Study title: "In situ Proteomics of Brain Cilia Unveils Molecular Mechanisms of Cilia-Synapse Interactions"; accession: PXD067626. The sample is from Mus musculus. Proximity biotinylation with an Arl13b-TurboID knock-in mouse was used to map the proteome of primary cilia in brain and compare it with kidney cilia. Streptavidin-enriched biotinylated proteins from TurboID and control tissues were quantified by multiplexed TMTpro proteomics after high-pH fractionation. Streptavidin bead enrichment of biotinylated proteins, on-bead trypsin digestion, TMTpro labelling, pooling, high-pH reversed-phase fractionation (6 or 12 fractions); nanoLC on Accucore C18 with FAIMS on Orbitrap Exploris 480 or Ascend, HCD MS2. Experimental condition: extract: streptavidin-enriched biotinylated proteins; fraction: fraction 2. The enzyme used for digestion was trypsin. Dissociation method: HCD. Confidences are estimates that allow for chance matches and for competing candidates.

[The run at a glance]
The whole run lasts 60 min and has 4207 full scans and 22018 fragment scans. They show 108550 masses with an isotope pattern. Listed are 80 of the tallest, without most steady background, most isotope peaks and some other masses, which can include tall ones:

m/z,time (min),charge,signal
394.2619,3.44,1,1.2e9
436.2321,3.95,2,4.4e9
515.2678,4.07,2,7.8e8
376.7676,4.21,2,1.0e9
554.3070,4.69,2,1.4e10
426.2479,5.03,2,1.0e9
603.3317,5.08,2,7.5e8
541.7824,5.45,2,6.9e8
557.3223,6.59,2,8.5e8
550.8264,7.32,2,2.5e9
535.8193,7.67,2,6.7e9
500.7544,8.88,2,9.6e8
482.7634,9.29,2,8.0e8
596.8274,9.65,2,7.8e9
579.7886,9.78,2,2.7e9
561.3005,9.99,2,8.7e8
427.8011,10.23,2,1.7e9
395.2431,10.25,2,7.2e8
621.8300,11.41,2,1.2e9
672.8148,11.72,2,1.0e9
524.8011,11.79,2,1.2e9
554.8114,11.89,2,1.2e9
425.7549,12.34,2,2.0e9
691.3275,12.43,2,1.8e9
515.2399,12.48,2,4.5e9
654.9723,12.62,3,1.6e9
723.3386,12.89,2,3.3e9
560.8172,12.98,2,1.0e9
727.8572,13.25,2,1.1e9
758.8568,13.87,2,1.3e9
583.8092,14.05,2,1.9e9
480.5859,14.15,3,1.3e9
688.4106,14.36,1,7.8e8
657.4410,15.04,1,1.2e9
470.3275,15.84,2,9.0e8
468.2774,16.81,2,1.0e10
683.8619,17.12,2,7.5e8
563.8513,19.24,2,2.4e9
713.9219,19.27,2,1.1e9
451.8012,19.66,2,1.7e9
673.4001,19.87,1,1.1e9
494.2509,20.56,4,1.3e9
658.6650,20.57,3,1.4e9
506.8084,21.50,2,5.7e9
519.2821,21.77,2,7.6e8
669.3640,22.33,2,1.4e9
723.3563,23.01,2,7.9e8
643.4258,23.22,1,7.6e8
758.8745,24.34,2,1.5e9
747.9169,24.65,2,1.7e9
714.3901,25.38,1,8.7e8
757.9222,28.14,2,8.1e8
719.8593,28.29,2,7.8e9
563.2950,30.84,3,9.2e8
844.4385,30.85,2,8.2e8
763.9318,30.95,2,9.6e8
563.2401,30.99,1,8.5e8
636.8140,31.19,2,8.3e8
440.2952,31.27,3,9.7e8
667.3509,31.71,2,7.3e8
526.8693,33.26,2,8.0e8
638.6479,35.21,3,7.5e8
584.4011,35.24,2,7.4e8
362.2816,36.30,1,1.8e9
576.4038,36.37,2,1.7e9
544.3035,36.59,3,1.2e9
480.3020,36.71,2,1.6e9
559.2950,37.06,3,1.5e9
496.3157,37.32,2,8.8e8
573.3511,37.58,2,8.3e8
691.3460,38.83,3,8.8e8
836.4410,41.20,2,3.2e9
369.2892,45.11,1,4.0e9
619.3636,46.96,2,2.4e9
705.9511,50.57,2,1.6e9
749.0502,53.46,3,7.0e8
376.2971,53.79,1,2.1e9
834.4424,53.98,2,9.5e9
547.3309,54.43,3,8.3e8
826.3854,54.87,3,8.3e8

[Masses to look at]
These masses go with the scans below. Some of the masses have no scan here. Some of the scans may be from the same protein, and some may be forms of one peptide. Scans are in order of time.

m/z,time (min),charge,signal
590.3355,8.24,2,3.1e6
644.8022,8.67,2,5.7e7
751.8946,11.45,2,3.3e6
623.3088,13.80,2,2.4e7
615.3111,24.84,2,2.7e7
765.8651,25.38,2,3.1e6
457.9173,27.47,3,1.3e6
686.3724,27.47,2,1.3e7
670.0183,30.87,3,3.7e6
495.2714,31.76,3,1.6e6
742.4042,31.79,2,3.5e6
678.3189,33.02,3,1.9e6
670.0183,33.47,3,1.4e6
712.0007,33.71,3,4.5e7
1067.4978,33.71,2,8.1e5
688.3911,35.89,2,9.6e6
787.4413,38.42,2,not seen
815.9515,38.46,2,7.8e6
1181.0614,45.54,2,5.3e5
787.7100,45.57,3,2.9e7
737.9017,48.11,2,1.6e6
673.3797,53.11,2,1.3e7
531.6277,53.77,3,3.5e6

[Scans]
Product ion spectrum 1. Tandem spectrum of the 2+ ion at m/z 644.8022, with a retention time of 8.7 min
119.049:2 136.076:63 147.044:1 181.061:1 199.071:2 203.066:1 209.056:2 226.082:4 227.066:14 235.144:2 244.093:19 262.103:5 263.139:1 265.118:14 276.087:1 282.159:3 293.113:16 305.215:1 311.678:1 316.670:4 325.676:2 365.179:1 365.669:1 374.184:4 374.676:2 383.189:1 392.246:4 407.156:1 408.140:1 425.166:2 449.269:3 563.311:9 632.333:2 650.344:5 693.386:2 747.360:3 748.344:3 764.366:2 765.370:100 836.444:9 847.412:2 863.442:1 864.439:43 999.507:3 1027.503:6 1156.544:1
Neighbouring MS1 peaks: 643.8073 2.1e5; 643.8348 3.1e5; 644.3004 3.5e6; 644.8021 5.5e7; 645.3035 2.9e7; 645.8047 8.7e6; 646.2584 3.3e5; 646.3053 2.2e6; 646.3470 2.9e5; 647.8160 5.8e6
Matched peaks:
262.103 y2
425.166 y3
392.246 b1
449.269 b2
563.311 b3
650.344 b4
765.370 b5
864.439 b6
1027.503 b7
1156.544 b8
244.093 y2-18
407.156 y3-18
408.140 y3-17
632.333 b4-18
747.360 b5-18
748.344 b5-17
847.412 b6-17
836.444 a6
999.507 a7
203.066 int. SD
235.144 int. VY-28
263.139 int. VY
265.118 int. YE-28
293.113 int. YE
136.076 immonium Y
305.215 whole tag
Candidates:
- (+304.21)-SGNSDVYEN [99%]
Protein: Pyruvate carboxylase, mitochondrial (Pc, Q05920)

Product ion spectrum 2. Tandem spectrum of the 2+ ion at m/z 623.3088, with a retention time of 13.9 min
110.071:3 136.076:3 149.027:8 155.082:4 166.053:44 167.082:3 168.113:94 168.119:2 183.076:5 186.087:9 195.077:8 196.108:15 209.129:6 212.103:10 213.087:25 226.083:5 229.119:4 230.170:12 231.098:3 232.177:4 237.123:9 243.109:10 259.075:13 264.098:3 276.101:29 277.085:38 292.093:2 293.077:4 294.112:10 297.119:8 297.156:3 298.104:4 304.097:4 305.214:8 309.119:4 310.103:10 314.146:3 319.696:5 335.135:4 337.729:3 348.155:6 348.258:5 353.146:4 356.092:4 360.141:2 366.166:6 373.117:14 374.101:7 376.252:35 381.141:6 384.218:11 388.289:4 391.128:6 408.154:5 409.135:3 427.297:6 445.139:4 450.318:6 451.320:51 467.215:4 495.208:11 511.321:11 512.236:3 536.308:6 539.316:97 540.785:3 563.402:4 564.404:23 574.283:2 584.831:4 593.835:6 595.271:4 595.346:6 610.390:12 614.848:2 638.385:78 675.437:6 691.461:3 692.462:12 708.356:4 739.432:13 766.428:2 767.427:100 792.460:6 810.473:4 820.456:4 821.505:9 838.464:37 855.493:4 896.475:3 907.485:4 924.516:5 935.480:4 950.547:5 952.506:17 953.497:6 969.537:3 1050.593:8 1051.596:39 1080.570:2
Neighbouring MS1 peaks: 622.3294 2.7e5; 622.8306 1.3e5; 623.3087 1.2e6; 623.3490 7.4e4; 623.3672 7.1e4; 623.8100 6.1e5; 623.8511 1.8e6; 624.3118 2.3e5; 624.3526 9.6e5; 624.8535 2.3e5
Matched peaks:
166.053 y1
294.112 y2
408.154 y3
376.252 b1
539.316 b2
638.385 b3
767.427 b4
838.464 b5
952.506 b6
1080.570 b7
276.101 y2-18
277.085 y2-17
391.128 y3-17
820.456 b5-18
935.480 b6-17
348.258 a1
511.321 a2
610.390 a3
739.432 a4
810.473 a5
924.516 a6
186.087 int. AN
229.119 int. VE
243.109 int. NQ
314.146 int. ANQ
136.076 immonium Y
305.214 whole tag
Candidates:
- (+304.21)-AYVEANQM(+15.99) [99%]
Protein: Pyruvate carboxylase, mitochondrial (Pc, Q05920)

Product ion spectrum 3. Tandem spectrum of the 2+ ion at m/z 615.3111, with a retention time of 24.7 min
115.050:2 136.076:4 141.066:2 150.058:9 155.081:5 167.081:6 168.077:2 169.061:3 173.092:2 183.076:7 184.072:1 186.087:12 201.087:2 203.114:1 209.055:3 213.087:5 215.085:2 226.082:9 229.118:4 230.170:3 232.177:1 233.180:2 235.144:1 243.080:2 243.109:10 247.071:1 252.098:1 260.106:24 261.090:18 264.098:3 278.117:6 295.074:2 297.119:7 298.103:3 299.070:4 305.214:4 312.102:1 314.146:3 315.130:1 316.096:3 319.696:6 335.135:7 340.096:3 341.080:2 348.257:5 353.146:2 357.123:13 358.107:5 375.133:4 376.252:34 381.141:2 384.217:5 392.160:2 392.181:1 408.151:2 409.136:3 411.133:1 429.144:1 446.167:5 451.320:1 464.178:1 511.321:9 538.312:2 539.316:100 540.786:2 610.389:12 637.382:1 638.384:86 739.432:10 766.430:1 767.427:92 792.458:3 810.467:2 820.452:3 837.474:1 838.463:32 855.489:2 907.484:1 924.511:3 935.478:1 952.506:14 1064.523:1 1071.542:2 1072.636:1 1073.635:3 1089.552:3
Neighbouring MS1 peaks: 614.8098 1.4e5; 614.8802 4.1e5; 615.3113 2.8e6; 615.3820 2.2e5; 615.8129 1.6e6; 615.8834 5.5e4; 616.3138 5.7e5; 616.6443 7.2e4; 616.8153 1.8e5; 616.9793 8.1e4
Compared with scan 2, this peptide measures about 16.00 Da lighter. Shared peaks include that scan's b1, b2, b3, b4, b5 and b6. Shifted by that mass: that scan's y1 to 150.058, y2 to 278.117, y3 to 392.160.
Matched peaks:
150.058 y1
278.117 y2
392.160 y3
376.252 b1
539.316 b2
638.384 b3
767.427 b4
838.463 b5
952.506 b6
260.106 y2-18
261.090 y2-17
375.133 y3-17
446.167 y4-17
820.452 b5-18
935.478 b6-17
348.257 a1
511.321 a2
610.389 a3
739.432 a4
810.467 a5
924.511 a6
173.092 int. EA-28
183.076 int. EA-18
186.087 int. AN
201.087 int. EA
229.118 int. VE
243.109 int. NQ
297.119 int. EAN-18
314.146 int. ANQ
315.130 int. EAN
392.181 int. YVE
136.076 immonium Y
305.214 whole tag
Candidates:
- (+304.21)-AYVEANQM [99%]
Protein: Pyruvate carboxylase, mitochondrial (Pc, Q05920)

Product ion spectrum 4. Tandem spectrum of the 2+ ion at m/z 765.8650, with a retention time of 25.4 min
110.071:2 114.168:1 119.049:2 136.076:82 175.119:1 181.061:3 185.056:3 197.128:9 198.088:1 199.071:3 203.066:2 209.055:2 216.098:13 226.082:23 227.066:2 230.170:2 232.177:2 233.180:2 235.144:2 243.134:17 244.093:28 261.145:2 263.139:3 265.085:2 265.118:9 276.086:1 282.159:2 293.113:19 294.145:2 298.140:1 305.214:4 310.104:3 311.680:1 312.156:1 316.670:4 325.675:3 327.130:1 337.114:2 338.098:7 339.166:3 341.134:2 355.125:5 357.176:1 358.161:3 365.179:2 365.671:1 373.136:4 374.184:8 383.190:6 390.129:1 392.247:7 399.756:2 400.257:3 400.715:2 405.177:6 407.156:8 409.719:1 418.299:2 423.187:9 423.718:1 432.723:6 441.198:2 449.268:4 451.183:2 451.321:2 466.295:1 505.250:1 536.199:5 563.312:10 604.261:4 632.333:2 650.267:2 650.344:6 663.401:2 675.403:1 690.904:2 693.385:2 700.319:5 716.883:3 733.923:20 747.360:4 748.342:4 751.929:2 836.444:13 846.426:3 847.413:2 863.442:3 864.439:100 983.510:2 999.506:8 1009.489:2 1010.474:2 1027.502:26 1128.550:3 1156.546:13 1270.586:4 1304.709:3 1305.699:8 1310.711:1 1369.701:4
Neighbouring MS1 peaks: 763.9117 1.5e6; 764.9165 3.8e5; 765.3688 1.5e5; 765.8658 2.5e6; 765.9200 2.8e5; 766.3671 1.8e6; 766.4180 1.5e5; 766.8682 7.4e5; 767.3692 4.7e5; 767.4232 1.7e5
Against scan 1, the neutral mass is about 242.13 Da heavier. Shared peaks include scan 1's b1, b2, b3, b4, b6, b7 and b8.
Matched peaks:
261.145 y2
392.247 b1
449.268 b2
563.312 b3
650.344 b4
864.439 b6
1027.502 b7
1156.546 b8
1270.586 b9
243.134 y2-18
357.176 y3-18
358.161 y3-17
650.267 y5-17
632.333 b4-18
747.360 b5-18
748.342 b5-17
846.426 b6-18
847.413 b6-17
1009.489 b7-18
1010.474 b7-17
836.444 a6
999.506 a7
1128.550 a8
185.056 int. SD-18
203.066 int. SD
216.098 int. EN-28
226.082 int. EN-18
235.144 int. VY-28
244.093 int. EN
263.139 int. VY
265.118 int. YE-28
293.113 int. YE
355.125 int. ENE-18
373.136 int. ENE
407.156 int. YEN
536.199 int. YENE
136.076 immonium Y
305.214 whole tag
Candidates:
- (+304.21)-SGNSDVYENEI [99%]
Protein: Pyruvate carboxylase, mitochondrial (Pc, Q05920)

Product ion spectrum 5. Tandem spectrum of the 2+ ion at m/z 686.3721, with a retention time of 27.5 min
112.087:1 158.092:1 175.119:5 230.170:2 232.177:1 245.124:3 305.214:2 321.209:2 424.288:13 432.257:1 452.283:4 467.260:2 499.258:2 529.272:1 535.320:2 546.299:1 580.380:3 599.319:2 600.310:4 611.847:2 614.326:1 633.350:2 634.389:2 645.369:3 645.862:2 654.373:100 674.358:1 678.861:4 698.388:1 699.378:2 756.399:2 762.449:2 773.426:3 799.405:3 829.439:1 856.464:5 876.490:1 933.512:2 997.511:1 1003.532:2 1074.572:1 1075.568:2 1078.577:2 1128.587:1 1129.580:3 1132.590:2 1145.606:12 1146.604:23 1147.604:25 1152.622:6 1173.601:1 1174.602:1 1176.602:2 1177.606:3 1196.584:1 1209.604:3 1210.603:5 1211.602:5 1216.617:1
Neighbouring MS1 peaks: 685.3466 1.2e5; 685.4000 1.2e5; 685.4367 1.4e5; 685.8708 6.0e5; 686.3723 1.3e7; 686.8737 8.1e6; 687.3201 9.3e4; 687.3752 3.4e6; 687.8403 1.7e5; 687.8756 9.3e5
Matched peaks:
175.119 y1
432.257 y4
546.299 y5
674.358 y6
773.426 y7
452.283 b1
599.319 b2
698.388 b3
997.511 b6
158.092 y1-17
245.124 y2-17
529.272 y5-17
756.399 y7-17
856.464 y8-64
535.320 b2-64
634.389 b3-64
762.449 b4-64
876.490 b5-64
933.512 b6-64
424.288 a1
654.373 prec-64(2+)
112.087 immonium R-17
305.214 whole tag
Candidates:
- (+304.21)-FM(+15.99)VQNGLSR [90%]
Protein: Pyruvate carboxylase, mitochondrial (Pc, Q05920)

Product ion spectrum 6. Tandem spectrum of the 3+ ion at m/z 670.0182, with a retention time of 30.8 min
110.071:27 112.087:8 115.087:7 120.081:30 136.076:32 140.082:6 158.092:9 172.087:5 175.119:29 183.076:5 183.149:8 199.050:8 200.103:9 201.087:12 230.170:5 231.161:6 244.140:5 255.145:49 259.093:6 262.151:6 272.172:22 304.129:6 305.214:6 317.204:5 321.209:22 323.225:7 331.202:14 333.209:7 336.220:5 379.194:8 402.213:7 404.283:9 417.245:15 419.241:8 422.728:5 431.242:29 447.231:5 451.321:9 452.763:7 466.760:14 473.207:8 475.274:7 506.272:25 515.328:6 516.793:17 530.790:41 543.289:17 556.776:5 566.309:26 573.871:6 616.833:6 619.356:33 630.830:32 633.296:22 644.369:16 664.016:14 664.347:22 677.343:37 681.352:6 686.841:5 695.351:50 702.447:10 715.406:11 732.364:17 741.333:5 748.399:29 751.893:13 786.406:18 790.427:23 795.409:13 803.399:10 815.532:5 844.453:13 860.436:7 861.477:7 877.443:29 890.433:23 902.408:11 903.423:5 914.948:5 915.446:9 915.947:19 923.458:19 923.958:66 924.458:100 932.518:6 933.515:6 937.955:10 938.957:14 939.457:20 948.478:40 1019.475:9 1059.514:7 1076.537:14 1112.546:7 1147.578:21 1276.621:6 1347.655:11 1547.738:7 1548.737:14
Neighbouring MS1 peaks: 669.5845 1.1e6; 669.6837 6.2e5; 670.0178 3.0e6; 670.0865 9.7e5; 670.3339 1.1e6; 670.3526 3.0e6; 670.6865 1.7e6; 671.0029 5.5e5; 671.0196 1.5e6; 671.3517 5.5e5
Matched peaks:
175.119 y1
272.172 y2
419.241 y3
506.272 y4
619.356 y5
748.399 y6
877.443 y7
948.478 y8
1076.537 y9
1147.578 y10
1276.621 y11
1347.655 y12
1547.738 y14
231.161 b1(2+)
331.202 b3(2+)
861.477 b5
431.242 b5(2+)
932.518 b6
466.760 b6(2+)
530.790 b7(2+)
566.309 b8(2+)
630.830 b9(2+)
695.351 b10(2+)
751.893 b11(2+)
795.409 b12(2+)
158.092 y1-17
255.145 y2-17
402.213 y3-17
1059.514 y9-17
515.328 b2-17
644.369 b3-17
715.406 b4-17
844.453 b5-17
422.728 b5-17(2+)
686.841 b10-17(2+)
786.406 b12-18(2+)
860.436 b13-17(2+)
664.016 prec-18(3+)
664.347 prec-17(3+)
183.076 int. AE-18
200.103 int. AQ
201.087 int. AE
259.093 int. EE
112.087 immonium R-17
120.081 immonium F
305.214 whole tag
933.515 b6+i
Candidates:
- (+304.21)-RAEAEAQAEELSFPR [99%]
Protein: Pyruvate carboxylase, mitochondrial (Pc, Q05920)

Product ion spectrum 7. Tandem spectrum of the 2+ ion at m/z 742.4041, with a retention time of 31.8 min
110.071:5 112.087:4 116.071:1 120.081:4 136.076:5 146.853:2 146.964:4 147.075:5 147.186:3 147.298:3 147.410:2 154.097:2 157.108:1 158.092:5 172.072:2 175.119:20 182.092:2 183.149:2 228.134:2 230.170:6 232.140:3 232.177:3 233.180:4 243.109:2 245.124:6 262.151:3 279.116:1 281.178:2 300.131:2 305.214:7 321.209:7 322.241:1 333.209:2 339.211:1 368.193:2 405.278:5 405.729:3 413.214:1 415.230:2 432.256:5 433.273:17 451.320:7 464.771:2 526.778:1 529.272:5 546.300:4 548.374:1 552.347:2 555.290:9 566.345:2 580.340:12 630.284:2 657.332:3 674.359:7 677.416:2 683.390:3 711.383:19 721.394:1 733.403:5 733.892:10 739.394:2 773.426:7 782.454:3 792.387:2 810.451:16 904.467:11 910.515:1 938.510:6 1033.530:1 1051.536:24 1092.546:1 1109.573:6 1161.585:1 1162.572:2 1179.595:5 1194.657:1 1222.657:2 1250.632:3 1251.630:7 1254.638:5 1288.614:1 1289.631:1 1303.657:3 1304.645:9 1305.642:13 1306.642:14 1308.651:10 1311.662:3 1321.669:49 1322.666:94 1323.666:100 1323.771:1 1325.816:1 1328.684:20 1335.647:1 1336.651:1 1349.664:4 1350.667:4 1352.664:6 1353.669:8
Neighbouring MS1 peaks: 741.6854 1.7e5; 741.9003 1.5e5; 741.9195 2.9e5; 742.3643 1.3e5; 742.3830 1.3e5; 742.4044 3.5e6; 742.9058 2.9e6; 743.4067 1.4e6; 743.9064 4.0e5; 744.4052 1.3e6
Against scan 5, this peptide measures about 112.06 Da heavier. Recurring here: scan 5's y1, y4, y5, y6 and y7. Moved by the same mass: scan 5's b2 to 711.383 (b3 here), b3 to 810.451 (b4 here), b6 to 1109.573 (b7 here).
Matched peaks:
175.119 y1
262.151 y2
432.256 y4
546.300 y5
674.359 y6
773.426 y7
904.467 y8
1051.536 y9
433.273 b1
580.340 b2
711.383 b3
810.451 b4
938.510 b5
1109.573 b7
1222.657 b8
157.108 y1-18
158.092 y1-17
245.124 y2-17
415.230 y4-17
529.272 y5-17
657.332 y6-17
1033.530 y9-18
1092.546 b7-17
405.278 a1
552.347 a2
683.390 a3
782.454 a4
910.515 a5
1194.657 a8
733.403 prec-18(2+)
733.892 prec-17(2+)
300.131 int. QNG
413.214 int. QNGL
112.087 immonium R-17
120.081 immonium F
305.214 whole tag
Candidates:
- (+304.21)-QFMVQNGLSR [99%]
Protein: Pyruvate carboxylase, mitochondrial (Pc, Q05920)

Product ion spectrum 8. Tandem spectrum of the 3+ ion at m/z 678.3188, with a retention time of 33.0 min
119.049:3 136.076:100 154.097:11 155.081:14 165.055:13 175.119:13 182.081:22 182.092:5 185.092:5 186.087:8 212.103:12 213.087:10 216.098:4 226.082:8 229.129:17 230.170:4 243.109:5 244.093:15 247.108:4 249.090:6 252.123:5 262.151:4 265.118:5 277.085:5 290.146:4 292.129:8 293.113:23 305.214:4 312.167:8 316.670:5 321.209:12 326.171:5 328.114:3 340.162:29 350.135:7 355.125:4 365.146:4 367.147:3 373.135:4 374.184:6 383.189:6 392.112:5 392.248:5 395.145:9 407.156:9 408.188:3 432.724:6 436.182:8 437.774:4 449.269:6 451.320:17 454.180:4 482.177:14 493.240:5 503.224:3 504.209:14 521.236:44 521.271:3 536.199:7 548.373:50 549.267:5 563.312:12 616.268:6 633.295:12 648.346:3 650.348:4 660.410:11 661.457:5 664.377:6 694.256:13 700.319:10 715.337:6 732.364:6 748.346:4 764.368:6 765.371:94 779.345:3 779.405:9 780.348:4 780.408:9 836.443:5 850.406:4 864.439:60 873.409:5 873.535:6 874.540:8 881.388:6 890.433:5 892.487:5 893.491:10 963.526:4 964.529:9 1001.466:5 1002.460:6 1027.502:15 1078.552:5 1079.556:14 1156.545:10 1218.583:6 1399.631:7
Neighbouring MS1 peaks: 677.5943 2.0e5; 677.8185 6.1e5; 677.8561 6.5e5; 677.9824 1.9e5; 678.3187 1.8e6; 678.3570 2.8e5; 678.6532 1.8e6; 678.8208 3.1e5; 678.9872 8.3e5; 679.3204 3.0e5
Compared with scan 4, the neutral mass is about 502.22 Da heavier. Shared peaks include scan 4's b1, b2, b3, b4, b6, b7 and b8.
Matched peaks:
182.081 y1
521.236 y5
392.248 b1
449.269 b2
563.312 b3
650.348 b4
765.371 b5
864.439 b6
1027.502 b7
1156.545 b8
1399.631 b10
292.129 y2-18
293.113 y2-17
350.135 y3-17
407.156 y4-17
504.209 y5-17
748.346 b5-17
836.443 a6
155.081 int. PG
186.087 int. GQ
212.103 int. PGG
216.098 int. EN-28
226.082 int. EN-18
243.109 int. GGQ
244.093 int. EN
340.162 int. PGGQ
355.125 int. ENE-18
373.135 int. ENE
536.199 int. YENE
136.076 immonium Y
305.214 whole tag
Candidates:
- (+304.21)-SGNSDVYENEIPGGQY [99%]
Protein: Pyruvate carboxylase, mitochondrial (Pc, Q05920)

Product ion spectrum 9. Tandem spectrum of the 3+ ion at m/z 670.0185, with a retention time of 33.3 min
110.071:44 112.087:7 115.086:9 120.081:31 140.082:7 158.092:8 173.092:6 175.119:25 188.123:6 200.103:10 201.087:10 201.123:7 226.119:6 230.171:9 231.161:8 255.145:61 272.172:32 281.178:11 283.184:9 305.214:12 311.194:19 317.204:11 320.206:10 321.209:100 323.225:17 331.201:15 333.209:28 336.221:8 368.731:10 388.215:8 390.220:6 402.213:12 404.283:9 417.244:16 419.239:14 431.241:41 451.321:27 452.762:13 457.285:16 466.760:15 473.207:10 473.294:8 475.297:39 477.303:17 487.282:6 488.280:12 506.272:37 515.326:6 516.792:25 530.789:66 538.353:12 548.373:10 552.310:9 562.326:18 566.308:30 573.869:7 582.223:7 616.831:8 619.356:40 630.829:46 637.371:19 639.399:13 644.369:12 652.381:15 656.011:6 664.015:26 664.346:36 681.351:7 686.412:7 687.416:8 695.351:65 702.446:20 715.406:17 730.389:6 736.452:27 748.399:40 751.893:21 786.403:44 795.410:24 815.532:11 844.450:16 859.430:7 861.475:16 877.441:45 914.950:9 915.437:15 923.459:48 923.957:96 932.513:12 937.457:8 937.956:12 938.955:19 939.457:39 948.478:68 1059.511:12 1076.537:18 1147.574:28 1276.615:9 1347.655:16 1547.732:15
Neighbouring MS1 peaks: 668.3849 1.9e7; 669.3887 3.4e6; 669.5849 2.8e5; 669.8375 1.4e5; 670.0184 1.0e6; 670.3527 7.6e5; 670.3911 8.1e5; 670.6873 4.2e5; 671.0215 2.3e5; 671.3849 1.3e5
The same precursor as scan 6, but 3 min later. The peaks in common include that scan's y6, y7, y8, y9, y10, y11, y12 and y14.
Matched peaks:
175.119 y1
272.172 y2
419.239 y3
506.272 y4
619.356 y5
748.399 y6
877.441 y7
948.478 y8
1076.537 y9
1147.574 y10
1276.615 y11
1347.655 y12
1547.732 y14
231.161 b1(2+)
331.201 b3(2+)
861.475 b5
431.241 b5(2+)
932.513 b6
466.760 b6(2+)
530.789 b7(2+)
566.308 b8(2+)
630.829 b9(2+)
695.351 b10(2+)
751.893 b11(2+)
795.410 b12(2+)
158.092 y1-17
255.145 y2-17
402.213 y3-17
730.389 y6-18
859.430 y7-18
1059.511 y9-17
515.326 b2-17
644.369 b3-17
715.406 b4-17
844.450 b5-17
786.403 b12-18(2+)
664.015 prec-18(3+)
664.346 prec-17(3+)
173.092 int. AE-28
200.103 int. AQ
201.087 int. AE
201.123 int. LS
112.087 immonium R-17
120.081 immonium F
305.214 whole tag
Candidates:
- (+304.21)-RAEAEAQAEELSFPR [99%]
Protein: Pyruvate carboxylase, mitochondrial (Pc, Q05920)

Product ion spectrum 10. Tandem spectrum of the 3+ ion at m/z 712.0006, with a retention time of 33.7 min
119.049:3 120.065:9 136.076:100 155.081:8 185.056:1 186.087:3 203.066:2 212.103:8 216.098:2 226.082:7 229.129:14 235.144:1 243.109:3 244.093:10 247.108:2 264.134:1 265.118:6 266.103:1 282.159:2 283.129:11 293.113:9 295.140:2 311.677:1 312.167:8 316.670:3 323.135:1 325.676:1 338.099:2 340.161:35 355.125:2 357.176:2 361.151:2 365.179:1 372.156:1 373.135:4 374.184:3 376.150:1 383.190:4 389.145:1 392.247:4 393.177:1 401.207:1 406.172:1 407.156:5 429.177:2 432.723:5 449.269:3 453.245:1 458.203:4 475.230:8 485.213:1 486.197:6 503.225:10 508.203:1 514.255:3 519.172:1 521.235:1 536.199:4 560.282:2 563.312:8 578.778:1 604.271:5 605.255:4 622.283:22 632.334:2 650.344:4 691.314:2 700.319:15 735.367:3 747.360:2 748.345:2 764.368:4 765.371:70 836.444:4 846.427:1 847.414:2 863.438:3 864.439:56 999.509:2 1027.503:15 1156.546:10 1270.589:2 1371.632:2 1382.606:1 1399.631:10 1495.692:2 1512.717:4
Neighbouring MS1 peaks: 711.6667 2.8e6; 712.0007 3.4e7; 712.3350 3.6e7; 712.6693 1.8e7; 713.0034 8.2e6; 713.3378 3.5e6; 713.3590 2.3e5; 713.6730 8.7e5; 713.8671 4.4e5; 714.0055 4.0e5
Compared with scan 8, this peptide measures about 101.05 Da heavier. The peaks in common include that scan's b2, b3, b4, b5, b6, b7, b8 and b10. Shifted by that mass: scan 8's y1 to 283.129 (y2 here), y5 to 622.283 (y6 here).
Matched peaks:
120.065 y1
283.129 y2
622.283 y6
735.367 y7
392.247 b1
449.269 b2
563.312 b3
650.344 b4
765.371 b5
864.439 b6
1027.503 b7
1156.546 b8
1270.589 b9
1399.631 b10
1512.717 b11
265.118 y2-18
393.177 y3-18
508.203 y5-17
604.271 y6-18
605.255 y6-17
632.334 b4-18
747.360 b5-18
748.345 b5-17
846.427 b6-18
847.414 b6-17
1382.606 b10-17
1495.692 b11-17
836.444 a6
999.509 a7
1371.632 a10
155.081 int. PG
185.056 int. SD-18
186.087 int. GQ
203.066 int. SD
212.103 int. PGG
216.098 int. EN-28
226.082 int. EN-18
243.109 int. GGQ
244.093 int. EN
293.113 int. YE
340.161 int. PGGQ
355.125 int. ENE-18
357.176 int. NEI
373.135 int. ENE
389.145 int. YEN-18
406.172 int. GGQY
407.156 int. YEN
503.225 int. PGGQY
536.199 int. YENE
136.076 immonium Y
Candidates:
- (+304.21)-SGNSDVYENEIPGGQYT [99%]
Protein: Pyruvate carboxylase, mitochondrial (Pc, Q05920)

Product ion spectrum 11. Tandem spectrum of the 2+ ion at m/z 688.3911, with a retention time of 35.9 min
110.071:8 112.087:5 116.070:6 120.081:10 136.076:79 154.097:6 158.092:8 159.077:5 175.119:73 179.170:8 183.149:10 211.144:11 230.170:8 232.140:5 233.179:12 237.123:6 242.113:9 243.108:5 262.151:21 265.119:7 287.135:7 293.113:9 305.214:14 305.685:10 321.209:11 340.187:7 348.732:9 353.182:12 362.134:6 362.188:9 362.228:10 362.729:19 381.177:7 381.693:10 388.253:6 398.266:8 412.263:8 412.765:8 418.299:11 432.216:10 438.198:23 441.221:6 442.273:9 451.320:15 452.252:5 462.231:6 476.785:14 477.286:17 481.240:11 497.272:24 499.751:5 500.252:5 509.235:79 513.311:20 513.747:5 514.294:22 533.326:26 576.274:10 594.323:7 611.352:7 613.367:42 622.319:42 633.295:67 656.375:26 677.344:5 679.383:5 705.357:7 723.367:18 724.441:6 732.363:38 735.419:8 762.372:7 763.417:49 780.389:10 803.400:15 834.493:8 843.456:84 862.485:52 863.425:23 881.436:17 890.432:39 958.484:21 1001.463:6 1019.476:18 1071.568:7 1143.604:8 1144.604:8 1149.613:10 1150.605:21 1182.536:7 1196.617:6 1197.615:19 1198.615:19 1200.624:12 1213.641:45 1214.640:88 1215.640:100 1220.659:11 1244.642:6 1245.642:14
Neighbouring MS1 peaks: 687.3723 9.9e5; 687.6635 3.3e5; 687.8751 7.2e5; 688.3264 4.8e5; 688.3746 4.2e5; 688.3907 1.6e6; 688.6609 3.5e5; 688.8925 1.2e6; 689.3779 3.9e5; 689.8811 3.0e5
Matched peaks:
175.119 y1
514.294 y4
613.367 y5
843.456 y7
958.484 y8
418.299 b1
533.326 b2
763.417 b4
862.485 b5
158.092 y1-17
287.135 y2-17
497.272 y4-17
735.419 a4
834.493 a5
679.383 prec-18(2+)
340.187 int. PLE
112.087 immonium R-17
305.214 whole tag
Candidates:
- (+304.21)-LDTEVPLER [98%]
Protein: Pyruvate carboxylase, mitochondrial (Pc, Q05920)

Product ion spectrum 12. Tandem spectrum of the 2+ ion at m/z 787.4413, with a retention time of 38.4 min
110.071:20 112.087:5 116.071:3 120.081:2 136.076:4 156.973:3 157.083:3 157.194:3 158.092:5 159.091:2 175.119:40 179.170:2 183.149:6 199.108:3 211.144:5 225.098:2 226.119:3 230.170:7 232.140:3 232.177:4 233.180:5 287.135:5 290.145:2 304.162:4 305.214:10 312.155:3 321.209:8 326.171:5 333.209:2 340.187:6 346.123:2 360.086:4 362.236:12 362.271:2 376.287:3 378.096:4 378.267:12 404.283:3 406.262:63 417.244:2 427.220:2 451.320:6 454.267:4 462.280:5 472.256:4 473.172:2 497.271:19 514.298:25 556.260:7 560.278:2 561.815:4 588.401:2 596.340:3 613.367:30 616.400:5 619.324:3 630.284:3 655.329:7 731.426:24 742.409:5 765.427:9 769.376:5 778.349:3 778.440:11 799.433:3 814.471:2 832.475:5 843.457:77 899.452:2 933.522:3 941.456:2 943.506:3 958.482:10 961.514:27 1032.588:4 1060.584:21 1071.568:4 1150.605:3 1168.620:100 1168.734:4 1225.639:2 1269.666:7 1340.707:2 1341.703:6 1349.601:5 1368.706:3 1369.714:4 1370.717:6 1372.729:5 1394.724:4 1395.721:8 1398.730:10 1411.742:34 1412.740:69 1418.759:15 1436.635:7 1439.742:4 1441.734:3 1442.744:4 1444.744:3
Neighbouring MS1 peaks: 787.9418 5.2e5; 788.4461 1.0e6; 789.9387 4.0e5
Relative to scan 11, the neutral mass is about 198.10 Da heavier. The peaks in common include scan 11's y1, y4, y5, y7 and y8. Moved by the same mass: that scan's b1 to 616.400 (b3 here), b2 to 731.426 (b4 here), b4 to 961.514 (b6 here), b5 to 1060.584 (b7 here).
Matched peaks:
175.119 y1
304.162 y2
417.244 y3
514.298 y4
613.367 y5
742.409 y6
843.457 y7
958.482 y8
1071.568 y9
1168.620 y10
406.262 b1
616.400 b3
731.426 b4
832.475 b5
961.514 b6
1060.584 b7
158.092 y1-17
287.135 y2-17
497.271 y4-17
596.340 y5-17
941.456 y8-17
1150.605 y10-18
814.471 b5-18
943.506 b6-18
378.267 a1
588.401 a3
933.522 a6
1032.588 a7
778.440 prec-18(2+)
183.149 int. PL-28
211.144 int. PL
326.171 int. PLD
340.187 int. PLE
346.123 int. DTE
427.220 int. PLDT
556.260 int. PLDTE
655.329 int. PLDTEV
112.087 immonium R-17
305.214 whole tag
Candidates:
- (+304.21)-TPLDTEVPLER [99%]
Protein: Pyruvate carboxylase, mitochondrial (Pc, Q05920)

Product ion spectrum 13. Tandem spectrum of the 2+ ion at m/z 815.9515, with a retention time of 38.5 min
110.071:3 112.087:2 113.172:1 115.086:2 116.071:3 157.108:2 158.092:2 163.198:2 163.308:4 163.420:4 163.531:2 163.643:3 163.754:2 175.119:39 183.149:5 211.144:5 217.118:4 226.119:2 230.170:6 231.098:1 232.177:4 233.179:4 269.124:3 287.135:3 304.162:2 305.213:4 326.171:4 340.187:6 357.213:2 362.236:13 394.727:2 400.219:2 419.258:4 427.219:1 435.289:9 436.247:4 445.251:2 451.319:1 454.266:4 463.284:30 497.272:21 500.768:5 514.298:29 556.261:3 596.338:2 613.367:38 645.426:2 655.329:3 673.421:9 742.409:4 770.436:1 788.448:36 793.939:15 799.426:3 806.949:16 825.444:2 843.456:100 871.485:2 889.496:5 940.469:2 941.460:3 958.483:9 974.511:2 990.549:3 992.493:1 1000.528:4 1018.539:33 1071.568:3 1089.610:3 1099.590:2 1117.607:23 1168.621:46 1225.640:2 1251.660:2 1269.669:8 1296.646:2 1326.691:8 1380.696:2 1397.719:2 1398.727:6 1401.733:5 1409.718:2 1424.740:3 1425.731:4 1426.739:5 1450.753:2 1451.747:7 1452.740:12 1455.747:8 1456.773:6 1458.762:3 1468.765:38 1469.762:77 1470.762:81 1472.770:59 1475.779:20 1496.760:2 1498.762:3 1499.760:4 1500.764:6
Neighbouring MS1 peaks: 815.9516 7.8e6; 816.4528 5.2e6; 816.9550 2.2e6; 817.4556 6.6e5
Against scan 12, this peptide measures about 57.02 Da heavier. Shared peaks include scan 12's y2, y4, y5, y6, y7, y8, y9 and y10. Moved by the same mass: scan 12's b1 to 463.284 (b2 here), b3 to 673.421 (b4 here), b4 to 788.448 (b5 here), b5 to 889.496 (b6 here), b6 to 1018.539 (b7 here).
Matched peaks:
175.119 y1
304.162 y2
514.298 y4
613.367 y5
742.409 y6
843.456 y7
958.483 y8
1071.568 y9
1168.621 y10
1269.669 y11
362.236 b1
463.284 b2
673.421 b4
788.448 b5
889.496 b6
1018.539 b7
1117.607 b8
1456.773 b11
157.108 y1-18
158.092 y1-17
287.135 y2-17
400.219 y3-17
497.272 y4-17
596.338 y5-17
825.444 y7-18
940.469 y8-18
941.460 y8-17
1251.660 y11-18
770.436 b5-18
871.485 b6-18
1000.528 b7-18
1099.590 b8-18
435.289 a2
645.426 a4
990.549 a7
1089.610 a8
806.949 prec-18(2+)
183.149 int. PL-28
211.144 int. PL
231.098 int. TE
326.171 int. PLD
340.187 int. PLE
427.219 int. TPLD
556.261 int. PLDTE
655.329 int. PLDTEV
112.087 immonium R-17
305.213 whole tag
Candidates:
- (+304.21)-GTPLDTEVPLER [99%]
Protein: Pyruvate carboxylase, mitochondrial (Pc, Q05920)

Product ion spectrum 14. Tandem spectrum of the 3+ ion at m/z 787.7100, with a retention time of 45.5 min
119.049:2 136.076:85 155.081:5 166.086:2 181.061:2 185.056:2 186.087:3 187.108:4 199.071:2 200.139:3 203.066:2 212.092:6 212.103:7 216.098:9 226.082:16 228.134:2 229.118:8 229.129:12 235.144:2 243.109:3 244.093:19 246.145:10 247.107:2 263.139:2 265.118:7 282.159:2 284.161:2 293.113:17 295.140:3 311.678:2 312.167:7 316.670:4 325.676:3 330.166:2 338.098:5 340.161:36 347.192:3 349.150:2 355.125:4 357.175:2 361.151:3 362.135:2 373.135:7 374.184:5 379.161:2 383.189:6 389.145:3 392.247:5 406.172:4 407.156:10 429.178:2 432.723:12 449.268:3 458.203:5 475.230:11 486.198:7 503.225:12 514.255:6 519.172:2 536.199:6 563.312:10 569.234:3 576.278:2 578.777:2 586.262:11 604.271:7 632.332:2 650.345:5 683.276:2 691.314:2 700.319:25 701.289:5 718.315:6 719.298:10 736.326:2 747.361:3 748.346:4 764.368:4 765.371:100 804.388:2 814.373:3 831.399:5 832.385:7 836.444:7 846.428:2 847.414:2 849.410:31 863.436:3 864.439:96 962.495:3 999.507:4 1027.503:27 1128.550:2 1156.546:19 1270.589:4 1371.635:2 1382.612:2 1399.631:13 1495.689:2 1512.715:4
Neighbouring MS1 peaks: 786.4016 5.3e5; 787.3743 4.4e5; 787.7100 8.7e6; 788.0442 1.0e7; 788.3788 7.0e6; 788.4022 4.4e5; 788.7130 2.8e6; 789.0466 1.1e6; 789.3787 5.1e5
Against scan 10, this peptide measures about 227.13 Da heavier. Shared peaks include that scan's b4, b5, b6, b7, b8, b9, b10 and b11. Shifted by that mass: that scan's y1 to 347.192 (y3 here), y6 to 849.410 (y8 here), y7 to 962.495 (y9 here).
Matched peaks:
246.145 y2
347.192 y3
849.410 y8
962.495 y9
392.247 b1
449.268 b2
563.312 b3
650.345 b4
765.371 b5
864.439 b6
1027.503 b7
1156.546 b8
1270.589 b9
1399.631 b10
1512.715 b11
228.134 y2-18
229.118 y2-17
330.166 y3-17
831.399 y8-18
832.385 y8-17
632.332 b4-18
747.361 b5-18
748.346 b5-17
846.428 b6-18
847.414 b6-17
1382.612 b10-17
1495.689 b11-17
836.444 a6
999.507 a7
1128.550 a8
1371.635 a10
155.081 int. PG
185.056 int. SD-18
186.087 int. GQ
203.066 int. SD
212.103 int. PGG
216.098 int. TN
226.082 int. EN-18
235.144 int. VY-28
243.109 int. GGQ
244.093 int. EN
247.107 int. YT-18
263.139 int. VY
265.118 int. YT
293.113 int. YE
340.161 int. PGGQ
349.150 int. GQY
355.125 int. ENE-18
357.175 int. NEI
361.151 int. YTN-18
373.135 int. ENE
379.161 int. YTN
389.145 int. YEN-18
406.172 int. GGQY
407.156 int. YEN
503.225 int. PGGQY
536.199 int. YENE
604.271 int. PGGQYT
136.076 immonium Y
Candidates:
- (+304.21)-SGNSDVYENEIPGGQYTNL [99%]
Protein: Pyruvate carboxylase, mitochondrial (Pc, Q05920)

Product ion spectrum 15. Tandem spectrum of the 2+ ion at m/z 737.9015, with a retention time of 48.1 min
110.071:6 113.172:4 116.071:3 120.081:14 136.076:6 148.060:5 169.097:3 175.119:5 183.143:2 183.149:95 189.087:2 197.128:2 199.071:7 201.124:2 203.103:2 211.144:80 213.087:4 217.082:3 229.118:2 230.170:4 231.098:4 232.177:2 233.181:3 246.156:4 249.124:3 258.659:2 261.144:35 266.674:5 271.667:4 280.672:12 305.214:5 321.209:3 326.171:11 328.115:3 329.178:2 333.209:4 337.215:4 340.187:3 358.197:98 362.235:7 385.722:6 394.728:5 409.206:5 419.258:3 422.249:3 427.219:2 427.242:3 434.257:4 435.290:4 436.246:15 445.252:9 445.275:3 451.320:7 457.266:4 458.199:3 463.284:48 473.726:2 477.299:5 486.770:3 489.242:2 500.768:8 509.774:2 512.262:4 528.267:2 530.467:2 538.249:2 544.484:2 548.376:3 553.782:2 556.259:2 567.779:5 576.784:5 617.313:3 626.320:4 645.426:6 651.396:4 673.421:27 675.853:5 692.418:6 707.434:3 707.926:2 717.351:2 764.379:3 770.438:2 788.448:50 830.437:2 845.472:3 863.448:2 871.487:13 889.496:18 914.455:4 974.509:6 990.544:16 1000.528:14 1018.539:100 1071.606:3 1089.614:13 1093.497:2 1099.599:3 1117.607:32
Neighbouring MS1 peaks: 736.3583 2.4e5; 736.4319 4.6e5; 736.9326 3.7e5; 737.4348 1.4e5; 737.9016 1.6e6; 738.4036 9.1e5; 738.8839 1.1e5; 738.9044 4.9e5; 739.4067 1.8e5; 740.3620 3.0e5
Relative to scan 13, this peptide measures about 156.10 Da lighter. Recurring here: that scan's b1, b2, b4, b5, b6, b7 and b8. Shifted by that mass: scan 13's y2 to 148.060 (y1 here), y4 to 358.197 (y3 here), y5 to 457.266 (y4 here).
Matched peaks:
148.060 y1
261.144 y2
358.197 y3
457.266 y4
362.235 b1
463.284 b2
673.421 b4
788.448 b5
889.496 b6
1018.539 b7
1117.607 b8
340.187 y3-18
445.275 b2-18
770.438 b5-18
871.487 b6-18
1000.528 b7-18
1099.599 b8-18
435.290 a2
645.426 a4
990.544 a7
1089.614 a8
183.149 int. PL-28
189.087 int. DT-28
197.128 int. VP
199.071 int. DT-18
201.124 int. LD-28
203.103 int. TE-28
211.144 int. PL
213.087 int. TE-18
217.082 int. DT
229.118 int. LD
231.098 int. TE
326.171 int. PLD
427.219 int. TPLD
556.259 int. PLDTE
305.214 whole tag
Candidates:
- (+304.21)-GTPLDTEVPLE [99%]
Protein: Pyruvate carboxylase, mitochondrial (Pc, Q05920)

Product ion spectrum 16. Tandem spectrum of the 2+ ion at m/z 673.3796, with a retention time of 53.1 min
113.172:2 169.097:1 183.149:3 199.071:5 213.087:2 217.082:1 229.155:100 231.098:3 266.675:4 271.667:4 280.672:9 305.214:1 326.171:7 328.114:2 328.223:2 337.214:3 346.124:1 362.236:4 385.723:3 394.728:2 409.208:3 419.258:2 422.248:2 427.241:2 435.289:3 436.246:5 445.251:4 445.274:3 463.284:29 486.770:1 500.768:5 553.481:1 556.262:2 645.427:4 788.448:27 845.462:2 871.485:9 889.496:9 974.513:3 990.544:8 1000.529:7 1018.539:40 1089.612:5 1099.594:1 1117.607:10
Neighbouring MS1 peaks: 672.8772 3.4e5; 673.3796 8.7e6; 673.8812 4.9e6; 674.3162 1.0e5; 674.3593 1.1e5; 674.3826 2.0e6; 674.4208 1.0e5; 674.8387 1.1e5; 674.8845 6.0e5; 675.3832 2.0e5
Compared with scan 15, this peptide measures about 129.04 Da lighter. The peaks in common include scan 15's b1, b2, b5, b6, b7 and b8. Moved by the same mass: scan 15's y3 to 229.155 (y2 here), y4 to 328.223 (y3 here).
Matched peaks:
229.155 y2
328.223 y3
362.236 b1
463.284 b2
788.448 b5
889.496 b6
1018.539 b7
1117.607 b8
445.274 b2-18
871.485 b6-18
1000.529 b7-18
1099.594 b8-18
435.289 a2
990.544 a7
1089.612 a8
199.071 int. DT-18
213.087 int. TE-18
217.082 int. DT
231.098 int. TE
326.171 int. PLD
328.114 int. DTE-18
346.124 int. DTE
556.262 int. PLDTE
305.214 whole tag
Candidates:
- (+304.21)-GTPLDTEVPL [99%]
Protein: Pyruvate carboxylase, mitochondrial (Pc, Q05920)

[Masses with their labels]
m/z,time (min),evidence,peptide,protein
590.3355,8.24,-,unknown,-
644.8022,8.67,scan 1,(+304.21)-SGNSDVYEN,Pc
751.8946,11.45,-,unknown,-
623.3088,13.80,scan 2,(+304.21)-AYVEANQM(+15.99),Pc
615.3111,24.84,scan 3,(+304.21)-AYVEANQM,Pc
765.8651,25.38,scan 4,(+304.21)-SGNSDVYENEI,Pc
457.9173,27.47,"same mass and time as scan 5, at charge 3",(+304.21)-FM(+15.99)VQNGLSR,Pc
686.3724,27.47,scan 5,(+304.21)-FM(+15.99)VQNGLSR,Pc
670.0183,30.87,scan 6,(+304.21)-RAEAEAQAEELSFPR,Pc
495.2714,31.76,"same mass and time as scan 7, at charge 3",(+304.21)-QFMVQNGLSR,Pc
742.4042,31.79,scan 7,(+304.21)-QFMVQNGLSR,Pc
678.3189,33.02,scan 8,(+304.21)-SGNSDVYENEIPGGQY,Pc
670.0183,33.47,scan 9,(+304.21)-RAEAEAQAEELSFPR,Pc
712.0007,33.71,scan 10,(+304.21)-SGNSDVYENEIPGGQYT,Pc
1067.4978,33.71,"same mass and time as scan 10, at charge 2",(+304.21)-SGNSDVYENEIPGGQYT,Pc
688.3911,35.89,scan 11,(+304.21)-LDTEVPLER,Pc
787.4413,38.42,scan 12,(+304.21)-TPLDTEVPLER,Pc
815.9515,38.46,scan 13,(+304.21)-GTPLDTEVPLER,Pc
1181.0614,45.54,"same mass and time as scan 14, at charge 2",(+304.21)-SGNSDVYENEIPGGQYTNL,Pc
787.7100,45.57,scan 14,(+304.21)-SGNSDVYENEIPGGQYTNL,Pc
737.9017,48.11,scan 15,(+304.21)-GTPLDTEVPLE,Pc
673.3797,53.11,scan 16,(+304.21)-GTPLDTEVPL,Pc
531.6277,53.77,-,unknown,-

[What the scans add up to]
- Scans 1, 2, 3, 4, 5, 6, 7, 8, 9, 10, 11, 12, 13, 14, 15 and 16: 14 peptides of Pyruvate carboxylase, mitochondrial (Pc, Q05920). These scans cover residues 819-830, 856-874, 893-900 and 919-942 of its 1178 residues.